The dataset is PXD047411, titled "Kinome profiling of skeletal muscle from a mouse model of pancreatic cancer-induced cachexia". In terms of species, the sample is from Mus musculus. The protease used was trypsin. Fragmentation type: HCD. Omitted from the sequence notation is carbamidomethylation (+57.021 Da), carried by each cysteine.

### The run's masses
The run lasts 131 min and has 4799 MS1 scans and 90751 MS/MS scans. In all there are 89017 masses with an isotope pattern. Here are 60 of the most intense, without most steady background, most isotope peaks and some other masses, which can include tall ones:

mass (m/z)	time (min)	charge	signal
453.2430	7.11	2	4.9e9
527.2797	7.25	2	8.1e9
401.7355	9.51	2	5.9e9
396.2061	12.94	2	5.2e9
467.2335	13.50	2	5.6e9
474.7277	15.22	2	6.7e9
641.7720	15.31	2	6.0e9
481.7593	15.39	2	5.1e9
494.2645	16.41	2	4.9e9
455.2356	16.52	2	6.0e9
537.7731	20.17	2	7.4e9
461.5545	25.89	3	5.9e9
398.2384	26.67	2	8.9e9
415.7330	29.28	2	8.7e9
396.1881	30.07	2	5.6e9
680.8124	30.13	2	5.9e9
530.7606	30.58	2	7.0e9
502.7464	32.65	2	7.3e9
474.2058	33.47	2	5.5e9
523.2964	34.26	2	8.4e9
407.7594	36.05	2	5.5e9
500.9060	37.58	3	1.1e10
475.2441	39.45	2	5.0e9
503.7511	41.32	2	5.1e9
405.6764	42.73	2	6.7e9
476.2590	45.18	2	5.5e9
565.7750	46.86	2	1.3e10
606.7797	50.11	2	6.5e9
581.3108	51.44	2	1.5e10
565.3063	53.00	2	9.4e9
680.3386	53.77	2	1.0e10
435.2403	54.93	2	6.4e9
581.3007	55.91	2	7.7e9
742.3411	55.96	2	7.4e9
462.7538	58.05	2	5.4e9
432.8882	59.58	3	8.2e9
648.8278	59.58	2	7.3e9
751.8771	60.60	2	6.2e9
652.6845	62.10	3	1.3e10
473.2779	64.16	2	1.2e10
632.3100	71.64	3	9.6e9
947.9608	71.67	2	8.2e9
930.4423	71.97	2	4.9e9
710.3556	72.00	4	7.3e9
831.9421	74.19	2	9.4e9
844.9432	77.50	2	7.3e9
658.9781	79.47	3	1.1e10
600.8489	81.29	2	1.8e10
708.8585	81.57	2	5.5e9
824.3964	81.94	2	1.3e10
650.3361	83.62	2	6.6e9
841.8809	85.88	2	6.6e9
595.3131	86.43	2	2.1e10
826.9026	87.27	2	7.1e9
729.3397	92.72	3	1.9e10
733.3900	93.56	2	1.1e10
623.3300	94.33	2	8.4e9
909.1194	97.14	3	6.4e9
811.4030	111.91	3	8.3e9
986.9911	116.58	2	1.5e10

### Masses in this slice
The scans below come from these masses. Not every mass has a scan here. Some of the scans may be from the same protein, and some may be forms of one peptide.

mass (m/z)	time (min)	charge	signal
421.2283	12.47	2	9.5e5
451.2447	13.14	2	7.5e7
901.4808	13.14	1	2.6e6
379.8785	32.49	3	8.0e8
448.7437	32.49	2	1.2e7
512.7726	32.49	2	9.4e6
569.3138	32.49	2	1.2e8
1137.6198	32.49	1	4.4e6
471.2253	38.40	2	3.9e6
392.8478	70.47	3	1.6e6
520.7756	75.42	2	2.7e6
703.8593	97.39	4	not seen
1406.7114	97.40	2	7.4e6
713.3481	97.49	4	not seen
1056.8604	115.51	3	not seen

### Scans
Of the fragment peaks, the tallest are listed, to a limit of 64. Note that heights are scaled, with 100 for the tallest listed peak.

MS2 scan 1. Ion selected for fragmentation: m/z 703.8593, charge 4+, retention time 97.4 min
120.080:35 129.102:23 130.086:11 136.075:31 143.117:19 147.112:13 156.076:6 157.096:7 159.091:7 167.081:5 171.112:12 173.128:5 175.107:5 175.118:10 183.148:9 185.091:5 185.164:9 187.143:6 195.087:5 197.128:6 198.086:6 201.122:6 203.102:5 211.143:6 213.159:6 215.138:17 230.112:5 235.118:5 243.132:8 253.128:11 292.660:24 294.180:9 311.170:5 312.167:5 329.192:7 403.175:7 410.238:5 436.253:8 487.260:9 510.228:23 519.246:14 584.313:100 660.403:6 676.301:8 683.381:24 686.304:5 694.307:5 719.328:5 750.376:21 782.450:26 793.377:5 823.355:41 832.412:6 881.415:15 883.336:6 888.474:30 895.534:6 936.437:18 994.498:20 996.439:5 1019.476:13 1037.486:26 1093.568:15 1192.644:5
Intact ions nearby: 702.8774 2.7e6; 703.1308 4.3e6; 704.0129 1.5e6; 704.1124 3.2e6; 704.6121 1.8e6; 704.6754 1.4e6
Matches:
#1 HGLSDPSEITPPIQAQDMIVVPSAPGR (prob. 0.99)
Protein: Myomesin 2 (Myom2, Q14BI5)
Peak assignments: internal-GL-CO (143.117), internal-PS-CO (157.096), internal-PS-H2O (167.081), internal-GL (171.112), internal-LS-CO (173.128), y1 (175.118), internal-PI-CO (183.148), internal-PS (185.091), internal-IV-CO (185.164), internal-IT-CO (187.143), b2 (195.087), internal-VP (197.128), internal-LS (201.122), internal-PI (211.143), internal-IV (213.159), internal-IT (215.138), internal-EI (243.132), y6++ (292.660), y3-NH3 (312.167), y3 (329.192), b8-H2O++ (403.175), internal-PIQA (410.238), internal-PPIQ (436.253), y5 (487.260), b5 (510.228), b10++ (519.246), y6 (584.313), b7-H2O (676.301), y7 (683.381), b7 (694.307), y8 (782.450), b8 (823.355), y17++ (888.474), y9 (895.534), b9 (936.437), b10-H2O (1019.476), b10 (1037.486)

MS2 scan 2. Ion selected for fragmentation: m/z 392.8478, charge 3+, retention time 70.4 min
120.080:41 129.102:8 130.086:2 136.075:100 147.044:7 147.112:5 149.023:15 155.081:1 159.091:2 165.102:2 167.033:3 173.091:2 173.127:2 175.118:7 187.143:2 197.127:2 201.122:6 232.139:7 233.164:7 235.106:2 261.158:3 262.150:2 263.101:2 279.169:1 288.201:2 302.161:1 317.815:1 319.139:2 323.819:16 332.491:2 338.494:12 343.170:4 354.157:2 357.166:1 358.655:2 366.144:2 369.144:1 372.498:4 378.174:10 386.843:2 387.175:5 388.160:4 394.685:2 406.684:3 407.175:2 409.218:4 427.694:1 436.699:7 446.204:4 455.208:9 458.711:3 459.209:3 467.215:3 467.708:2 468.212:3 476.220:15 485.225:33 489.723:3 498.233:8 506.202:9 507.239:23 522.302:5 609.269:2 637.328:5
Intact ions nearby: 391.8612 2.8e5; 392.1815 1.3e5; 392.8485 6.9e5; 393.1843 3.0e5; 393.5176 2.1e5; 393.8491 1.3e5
Matches: no peptide assigned

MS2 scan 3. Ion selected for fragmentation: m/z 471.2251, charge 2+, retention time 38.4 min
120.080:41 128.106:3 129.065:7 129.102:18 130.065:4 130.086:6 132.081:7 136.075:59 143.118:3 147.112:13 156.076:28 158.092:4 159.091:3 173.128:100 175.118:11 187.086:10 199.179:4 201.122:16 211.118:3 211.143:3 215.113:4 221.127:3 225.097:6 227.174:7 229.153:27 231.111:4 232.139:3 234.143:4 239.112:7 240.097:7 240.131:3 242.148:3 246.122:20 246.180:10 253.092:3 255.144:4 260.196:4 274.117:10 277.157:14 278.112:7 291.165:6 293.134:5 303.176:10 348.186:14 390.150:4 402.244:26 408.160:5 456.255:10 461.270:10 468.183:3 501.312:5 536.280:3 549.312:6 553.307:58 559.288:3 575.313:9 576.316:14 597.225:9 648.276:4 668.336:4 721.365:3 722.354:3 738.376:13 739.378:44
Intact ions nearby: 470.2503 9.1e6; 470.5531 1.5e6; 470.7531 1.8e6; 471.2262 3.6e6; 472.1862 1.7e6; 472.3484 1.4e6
Matches:
#1 SWDPPSPR (prob. 0.95)
Protein: Myomesin 2 (Myom2, Q14BI5)
Peak assignments: y1-NH3 (158.092), immonium W (159.091), y1 (175.118), a2 (246.122), y2-NH3 (255.144), b2 (274.117), y5++ (277.157), y4 (456.255), b4-H2O (468.183), y5-NH3 (536.280), y5 (553.307), y6 (668.336)

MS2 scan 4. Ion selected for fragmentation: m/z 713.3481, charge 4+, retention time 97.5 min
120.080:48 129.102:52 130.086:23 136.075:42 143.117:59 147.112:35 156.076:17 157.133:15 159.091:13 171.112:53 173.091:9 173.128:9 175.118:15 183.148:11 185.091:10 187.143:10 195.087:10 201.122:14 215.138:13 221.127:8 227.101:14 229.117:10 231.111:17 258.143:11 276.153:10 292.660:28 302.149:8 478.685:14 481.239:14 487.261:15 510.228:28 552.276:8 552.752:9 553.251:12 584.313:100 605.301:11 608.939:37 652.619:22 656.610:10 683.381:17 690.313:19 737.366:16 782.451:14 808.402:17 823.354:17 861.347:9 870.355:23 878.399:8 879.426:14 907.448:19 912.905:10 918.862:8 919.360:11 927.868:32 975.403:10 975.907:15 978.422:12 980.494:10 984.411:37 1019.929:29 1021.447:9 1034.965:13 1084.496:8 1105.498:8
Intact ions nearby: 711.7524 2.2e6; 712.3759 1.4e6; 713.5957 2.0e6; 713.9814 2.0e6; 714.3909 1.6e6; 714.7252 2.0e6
Matches:
#1 HGLSDPSEITPPIQAQDMIVVPSAPGR with a potassium ion in place of a proton (+37.956 Da) (unlocalised) (prob. 0.40)
Protein: Myomesin 2 (Myom2, Q14BI5), if the peptide is right
Peak assignments: y1 (175.118), b2 (195.087), internal-GLS (258.143), y6++ (292.660), y5 (487.261), b5 (510.228), y6 (584.313), y7 (683.381), y8 (782.451), b8 (823.354), y17++ (907.448), b17++ (912.905), b18++ (978.422), b19++ (1034.965), b20++ (1084.496)

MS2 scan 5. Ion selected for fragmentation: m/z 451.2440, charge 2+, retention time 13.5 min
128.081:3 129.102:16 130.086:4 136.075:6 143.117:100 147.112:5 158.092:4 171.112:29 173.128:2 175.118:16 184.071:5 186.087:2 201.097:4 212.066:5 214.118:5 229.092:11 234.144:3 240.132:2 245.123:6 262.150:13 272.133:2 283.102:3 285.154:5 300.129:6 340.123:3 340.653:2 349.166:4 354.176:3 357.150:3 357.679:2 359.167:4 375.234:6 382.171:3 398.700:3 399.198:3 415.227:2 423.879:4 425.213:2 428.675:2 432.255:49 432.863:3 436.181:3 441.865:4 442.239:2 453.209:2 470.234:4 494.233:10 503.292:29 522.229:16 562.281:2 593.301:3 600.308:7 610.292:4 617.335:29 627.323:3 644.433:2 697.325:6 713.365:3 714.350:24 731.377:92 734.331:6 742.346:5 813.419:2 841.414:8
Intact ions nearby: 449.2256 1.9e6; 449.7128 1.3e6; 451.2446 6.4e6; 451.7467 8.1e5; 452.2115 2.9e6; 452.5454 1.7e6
Matches:
#1 AVNNAGISR (prob. 0.99)
Protein: Myomesin 2 (Myom2, Q14BI5)
Peak assignments: a2 (143.117), y1-NH3 (158.092), b2 (171.112), y1 (175.118), internal-NA (186.087), internal-NN-CO (201.097), internal-VN (214.118), internal-NN (229.092), y2-NH3 (245.123), y2 (262.150), b3 (285.154), internal-NNA (300.129), internal-NNAG (357.150), y7-NH3++ (357.679), y3 (375.234), b4-NH3 (382.171), b4 (399.198), y4-NH3 (415.227), y4 (432.255), p-H2O++ (442.239), b5-NH3 (453.209), b5 (470.234), y5 (503.292), y6-NH3 (600.308), y6 (617.335), y7-H2O (713.365), y7-NH3 (714.350), y7 (731.377), y8-NH3 (813.419)

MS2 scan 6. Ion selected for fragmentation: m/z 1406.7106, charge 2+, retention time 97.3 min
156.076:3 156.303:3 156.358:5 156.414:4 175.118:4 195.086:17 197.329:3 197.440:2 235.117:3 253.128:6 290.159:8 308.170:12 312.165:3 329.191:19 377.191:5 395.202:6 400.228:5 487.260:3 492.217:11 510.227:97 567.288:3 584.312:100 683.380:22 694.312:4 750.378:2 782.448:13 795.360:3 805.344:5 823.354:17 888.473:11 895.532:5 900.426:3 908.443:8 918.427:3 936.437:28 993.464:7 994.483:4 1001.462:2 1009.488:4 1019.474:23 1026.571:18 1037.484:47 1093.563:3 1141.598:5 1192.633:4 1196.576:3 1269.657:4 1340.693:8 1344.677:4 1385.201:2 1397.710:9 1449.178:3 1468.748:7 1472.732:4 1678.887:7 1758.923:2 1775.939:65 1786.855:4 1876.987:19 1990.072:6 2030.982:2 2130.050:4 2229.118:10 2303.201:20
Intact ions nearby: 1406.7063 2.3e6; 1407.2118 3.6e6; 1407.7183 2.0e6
Same neutral mass as scan 1, in a different charge state and at about the same time. The peaks in common include scan 1's y1, y3, y5, y6, y7, y8, y9 and y17++.
Matches:
#1 HGLSDPSEITPPIQAQDMIVVPSAPGR (prob. 0.99)
Protein: Myomesin 2 (Myom2, Q14BI5)
Peak assignments: y1 (175.118), b2 (195.086), b3-H2O (290.159), b3 (308.170), y3-NH3 (312.165), y3 (329.191), b4-H2O (377.191), b4 (395.202), y4 (400.228), y5 (487.260), b5-H2O (492.217), b5 (510.227), y6-NH3 (567.288), y6 (584.312), y7 (683.380), b7 (694.312), y8 (782.448), a8 (795.360), b8-H2O (805.344), b8 (823.354), y17++ (888.473), y9 (895.532), a9 (908.443), b9-H2O (918.427), b9 (936.437), a10 (1009.488), b10-H2O (1019.474), y10 (1026.571), b10 (1037.484), y11 (1141.598), y12 (1269.657), y13 (1340.693), b13 (1344.677), p-H2O++ (1397.710), y14 (1468.748), b14 (1472.732), y16 (1678.887), y17-NH3 (1758.923), y17 (1775.939), b17 (1786.855), y18 (1876.987), y19 (1990.072), b19 (2030.982), b20 (2130.050), b21 (2229.118), y22 (2303.201)

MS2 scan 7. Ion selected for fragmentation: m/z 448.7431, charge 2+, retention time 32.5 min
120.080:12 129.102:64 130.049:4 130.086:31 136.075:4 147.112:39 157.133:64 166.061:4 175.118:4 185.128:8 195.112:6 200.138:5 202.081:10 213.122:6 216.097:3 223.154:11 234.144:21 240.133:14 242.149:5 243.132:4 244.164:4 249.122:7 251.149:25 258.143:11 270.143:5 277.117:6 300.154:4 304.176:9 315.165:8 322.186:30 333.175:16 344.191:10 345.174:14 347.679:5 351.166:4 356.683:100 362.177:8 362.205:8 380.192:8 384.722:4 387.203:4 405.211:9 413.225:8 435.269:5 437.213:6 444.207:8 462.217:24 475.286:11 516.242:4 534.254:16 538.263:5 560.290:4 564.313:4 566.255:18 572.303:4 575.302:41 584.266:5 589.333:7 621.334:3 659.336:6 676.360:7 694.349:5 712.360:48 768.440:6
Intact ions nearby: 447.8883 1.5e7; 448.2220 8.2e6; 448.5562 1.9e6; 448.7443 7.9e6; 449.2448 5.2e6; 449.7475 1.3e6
Matches:
#1 AIHLEGEK (prob. 0.99)
Protein: Myomesin 2 (Myom2, Q14BI5)
Peak assignments: y1-H2O (129.102), y1-NH3 (130.086), y1 (147.112), a2 (157.133), b2 (185.128), internal-IH-CO (223.154), internal-LE (243.132), internal-IH (251.149), y2-H2O (258.143), internal-LEG (300.154), b3-H2O (304.176), y3-H2O (315.165), b3 (322.186), y3 (333.175), y6-H2O++ (347.679), y6++ (356.683), internal-HLE (380.192), y7++ (413.225), b4 (435.269), internal-HLEG (437.213), y4-H2O (444.207), y4 (462.217), b5 (564.313), y5 (575.302), b6 (621.334), y6-H2O (694.349), y6 (712.360)

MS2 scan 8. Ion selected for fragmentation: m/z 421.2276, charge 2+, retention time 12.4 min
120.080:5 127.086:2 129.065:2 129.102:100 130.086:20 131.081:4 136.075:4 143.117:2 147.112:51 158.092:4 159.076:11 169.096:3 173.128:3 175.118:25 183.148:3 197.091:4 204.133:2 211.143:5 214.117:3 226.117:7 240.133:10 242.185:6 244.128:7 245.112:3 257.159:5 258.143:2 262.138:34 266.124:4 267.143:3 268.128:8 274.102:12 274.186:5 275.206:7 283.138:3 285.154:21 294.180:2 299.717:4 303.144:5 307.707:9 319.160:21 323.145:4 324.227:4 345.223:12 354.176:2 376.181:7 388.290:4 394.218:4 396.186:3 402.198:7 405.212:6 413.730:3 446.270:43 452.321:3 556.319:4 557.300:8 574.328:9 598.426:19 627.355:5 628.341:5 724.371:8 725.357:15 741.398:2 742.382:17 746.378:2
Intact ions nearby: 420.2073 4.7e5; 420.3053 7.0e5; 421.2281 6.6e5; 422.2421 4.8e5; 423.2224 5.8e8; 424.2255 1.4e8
Matches:
#1 VN(-17.03)AQTAVR (prob. 0.70)
Protein: Myomesin 2 (Myom2, Q14BI5), if the peptide is right
Peak assignments: y1-NH3 (158.092), a2 (169.096), y1 (175.118), b2 (197.091), a3 (240.133), y2-NH3 (257.159), b3 (268.128), y2 (274.186), y3 (345.223), b4 (396.186), y4 (446.270), y5-H2O (556.319), y5-NH3 (557.300), y5 (574.328), y6-H2O (627.355), y6-NH3 (628.341), y7-H2O (724.371), y7-NH3 (725.357), y7 (742.382)

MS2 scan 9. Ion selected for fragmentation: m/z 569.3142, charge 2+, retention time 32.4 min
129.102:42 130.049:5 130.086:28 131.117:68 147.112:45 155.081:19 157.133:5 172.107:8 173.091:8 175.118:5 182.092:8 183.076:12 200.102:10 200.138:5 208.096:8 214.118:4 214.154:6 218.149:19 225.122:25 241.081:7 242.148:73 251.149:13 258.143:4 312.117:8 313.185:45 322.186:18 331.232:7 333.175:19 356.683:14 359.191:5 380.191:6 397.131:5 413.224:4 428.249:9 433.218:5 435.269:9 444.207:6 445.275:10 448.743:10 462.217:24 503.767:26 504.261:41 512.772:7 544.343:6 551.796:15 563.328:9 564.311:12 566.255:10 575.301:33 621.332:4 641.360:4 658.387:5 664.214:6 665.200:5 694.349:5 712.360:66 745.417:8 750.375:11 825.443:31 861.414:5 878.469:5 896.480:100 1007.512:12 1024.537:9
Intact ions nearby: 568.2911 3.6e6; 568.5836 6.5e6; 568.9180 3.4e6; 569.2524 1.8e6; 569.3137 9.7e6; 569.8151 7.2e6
Relative to scan 7, this peptide measures about 241.14 Da heavier. The two peak together, so the shorter may have broken off the longer in the ion source. Recurring here: scan 7's y1, y3, y4, y5, y6, y6++ and y7++. Moved by the same mass: scan 7's b3 to 563.328 (b5 here).
Matches:
#1 LQAIHLEGEK (prob. 0.99)
Protein: Myomesin 2 (Myom2, Q14BI5)
Peak assignments: y1-H2O (129.102), y1-NH3 (130.086), y1 (147.112), internal-QA-CO (172.107), internal-QA (200.102), a2 (214.154), b2-NH3 (225.122), b2 (242.148), internal-IH (251.149), y2-H2O (258.143), b3 (313.185), internal-AIH (322.186), y3 (333.175), y6++ (356.683), internal-HLE (380.191), y7++ (413.224), internal-AIHL (435.269), y4-H2O (444.207), y8++ (448.743), y4 (462.217), y9-H2O++ (503.767), y9-NH3++ (504.261), y9++ (512.772), b5 (563.328), y5 (575.301), y6-H2O (694.349), y6 (712.360), y7 (825.443), y8-H2O (878.469), y8 (896.480), y9-NH3 (1007.512), y9 (1024.537)

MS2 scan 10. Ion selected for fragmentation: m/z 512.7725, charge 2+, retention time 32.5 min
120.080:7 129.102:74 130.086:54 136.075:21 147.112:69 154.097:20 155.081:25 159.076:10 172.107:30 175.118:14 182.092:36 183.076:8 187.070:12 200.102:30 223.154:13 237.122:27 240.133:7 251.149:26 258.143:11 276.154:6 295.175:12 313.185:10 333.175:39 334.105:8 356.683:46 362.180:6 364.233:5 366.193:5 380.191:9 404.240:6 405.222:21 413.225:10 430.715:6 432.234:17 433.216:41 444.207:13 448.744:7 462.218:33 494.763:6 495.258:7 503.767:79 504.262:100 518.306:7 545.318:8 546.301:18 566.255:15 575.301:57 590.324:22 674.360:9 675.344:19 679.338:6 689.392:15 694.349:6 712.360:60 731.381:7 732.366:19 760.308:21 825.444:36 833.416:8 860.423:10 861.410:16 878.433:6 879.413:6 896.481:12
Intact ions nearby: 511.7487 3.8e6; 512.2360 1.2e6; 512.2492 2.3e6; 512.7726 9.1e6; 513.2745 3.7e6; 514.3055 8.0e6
Against scan 9, this peptide measures about 113.08 Da lighter. The two peak together, so the shorter may have broken off the longer in the ion source. The peaks in common include that scan's y4, y5, y6, y6++, y7, y7++, y8 and y8++. Shifted by that mass: scan 9's b3 to 200.102 (b2 here).
Matches:
#1 QAIHLEGEK (prob. 0.99)
Protein: Myomesin 2 (Myom2, Q14BI5)
Peak assignments: y1-H2O (129.102), y1-NH3 (130.086), y1 (147.112), internal-EG-CO (159.076), a2 (172.107), b2-H2O (182.092), b2-NH3 (183.076), internal-EG (187.070), b2 (200.102), internal-IH-CO (223.154), internal-IH (251.149), y2-H2O (258.143), y2 (276.154), b3-H2O (295.175), b3 (313.185), y3 (333.175), y6++ (356.683), internal-HLE-H2O (362.180), internal-IHL (364.233), b7-H2O++ (366.193), internal-HLE (380.191), y7++ (413.225), b8-H2O++ (430.715), b4-H2O (432.234), b4-NH3 (433.216), y4-H2O (444.207), y8++ (448.744), y4 (462.218), p-H2O++ (503.767), p-NH3++ (504.262), b5-H2O (545.318), b5-NH3 (546.301), y5 (575.301), b6-H2O (674.360), b6-NH3 (675.344), y6-H2O (694.349), y6 (712.360), b7-H2O (731.381), b7-NH3 (732.366), y7 (825.444), b8-H2O (860.423), b8-NH3 (861.410), b8 (878.433), y8 (896.481)

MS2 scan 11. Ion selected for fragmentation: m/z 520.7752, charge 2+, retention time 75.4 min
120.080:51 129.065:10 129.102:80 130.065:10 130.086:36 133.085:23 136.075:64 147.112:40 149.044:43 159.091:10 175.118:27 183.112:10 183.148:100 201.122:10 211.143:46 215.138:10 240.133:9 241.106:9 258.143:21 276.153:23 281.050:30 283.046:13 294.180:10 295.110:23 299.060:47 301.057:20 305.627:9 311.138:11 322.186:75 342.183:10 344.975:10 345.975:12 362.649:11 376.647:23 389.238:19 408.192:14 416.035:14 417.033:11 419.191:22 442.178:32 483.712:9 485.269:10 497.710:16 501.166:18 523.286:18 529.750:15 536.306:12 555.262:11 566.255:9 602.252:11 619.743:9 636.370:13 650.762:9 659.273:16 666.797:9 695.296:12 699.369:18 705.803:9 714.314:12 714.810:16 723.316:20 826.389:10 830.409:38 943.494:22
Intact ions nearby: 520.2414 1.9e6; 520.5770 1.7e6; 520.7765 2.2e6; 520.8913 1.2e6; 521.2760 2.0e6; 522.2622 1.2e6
Matches:
#1 PLMYFIEK (prob. 0.99)
Protein: Myomesin 2 (Myom2, Q14BI5)
Peak assignments: immonium F (120.080), y1-H2O (129.102), y1-NH3 (130.086), immonium Y (136.075), y1 (147.112), a2 (183.148), b2 (211.143), y2-H2O (258.143), y2 (276.153), b3 (342.183), y3 (389.238), internal-LMY (408.192), internal-MYF (442.178), y4 (536.306), internal-LMYF (555.262), y5 (699.369), y6 (830.409), y7 (943.494)

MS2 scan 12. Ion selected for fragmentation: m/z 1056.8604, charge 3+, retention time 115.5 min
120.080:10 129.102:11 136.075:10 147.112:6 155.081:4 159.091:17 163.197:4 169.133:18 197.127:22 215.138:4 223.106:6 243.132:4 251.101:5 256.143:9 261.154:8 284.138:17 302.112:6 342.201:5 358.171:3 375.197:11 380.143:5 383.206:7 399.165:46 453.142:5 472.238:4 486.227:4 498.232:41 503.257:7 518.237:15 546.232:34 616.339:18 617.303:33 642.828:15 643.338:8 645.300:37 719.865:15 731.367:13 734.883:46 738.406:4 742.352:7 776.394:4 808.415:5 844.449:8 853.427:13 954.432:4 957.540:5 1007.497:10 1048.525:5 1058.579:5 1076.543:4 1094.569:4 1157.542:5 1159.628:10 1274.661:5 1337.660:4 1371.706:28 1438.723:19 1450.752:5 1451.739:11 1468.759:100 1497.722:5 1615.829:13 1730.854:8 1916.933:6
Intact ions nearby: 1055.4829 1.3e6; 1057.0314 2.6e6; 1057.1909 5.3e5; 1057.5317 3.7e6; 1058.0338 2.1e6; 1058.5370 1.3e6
Matches:
#1 EIVIYQDDLEGDVQIPGPPTNVQASEVSR (prob. 0.60)
Protein: Myomesin 2 (Myom2, Q14BI5), if the peptide is right
Peak assignments: immonium Y (136.075), a2 (215.138), b2 (243.132), b3 (342.201), y12++ (642.828), y14++ (719.865), y7 (776.394), y14 (1438.723), b15 (1730.854)
Another precursor seems to contribute: VPWDFPPDTTLLDLQNNK [z=2] - y1 (147.112), b2 (197.127), y2 (261.154), y3 (375.197), b3 (383.206), b4 (498.232), y4 (503.257), y5 (616.339), b5 (645.300), y6 (731.367), b6 (742.352), y7 (844.449), b8 (954.432), y9 (1058.579), y10 (1159.628), y11 (1274.661), y12 (1371.706), y13 (1468.759), b13 (1497.722), y14 (1615.829), y16 (1916.933)

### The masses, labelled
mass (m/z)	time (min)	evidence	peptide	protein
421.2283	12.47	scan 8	VN(-17.03)AQTAVR (uncertain)	Myom2, if the peptide is right
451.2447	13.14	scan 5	AVNNAGISR	Myom2
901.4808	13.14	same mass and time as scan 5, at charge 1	AVNNAGISR	Myom2
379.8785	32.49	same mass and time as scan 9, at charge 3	LQAIHLEGEK	Myom2
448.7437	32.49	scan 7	AIHLEGEK	Myom2
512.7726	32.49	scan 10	QAIHLEGEK	Myom2
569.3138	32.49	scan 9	LQAIHLEGEK	Myom2
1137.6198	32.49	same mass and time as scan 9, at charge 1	LQAIHLEGEK	Myom2
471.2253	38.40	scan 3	SWDPPSPR	Myom2
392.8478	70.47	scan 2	not assigned	-
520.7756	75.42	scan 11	PLMYFIEK	Myom2
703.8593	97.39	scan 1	HGLSDPSEITPPIQAQDMIVVPSAPGR	Myom2
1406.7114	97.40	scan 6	HGLSDPSEITPPIQAQDMIVVPSAPGR	Myom2
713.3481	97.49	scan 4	HGLSDPSEITPPIQAQDMIVVPSAPGR and a potassium ion in place of a proton (+37.956 Da), position not fixed by the fragments (only a guess)	Myom2, if the peptide is right
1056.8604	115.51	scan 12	EIVIYQDDLEGDVQIPGPPTNVQASEVSR (uncertain)	Myom2, if the peptide is right

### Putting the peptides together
- Scans 1, 3, 5, 6, 7, 9, 10 and 11: 7 peptides of Myomesin 2 (Myom2, Q14BI5). These scans cover residues 459-467, 486-495, 530-537, 541-548 and 591-617 of its 1463 residues. Scans 4, 8 and 12 may belong here too.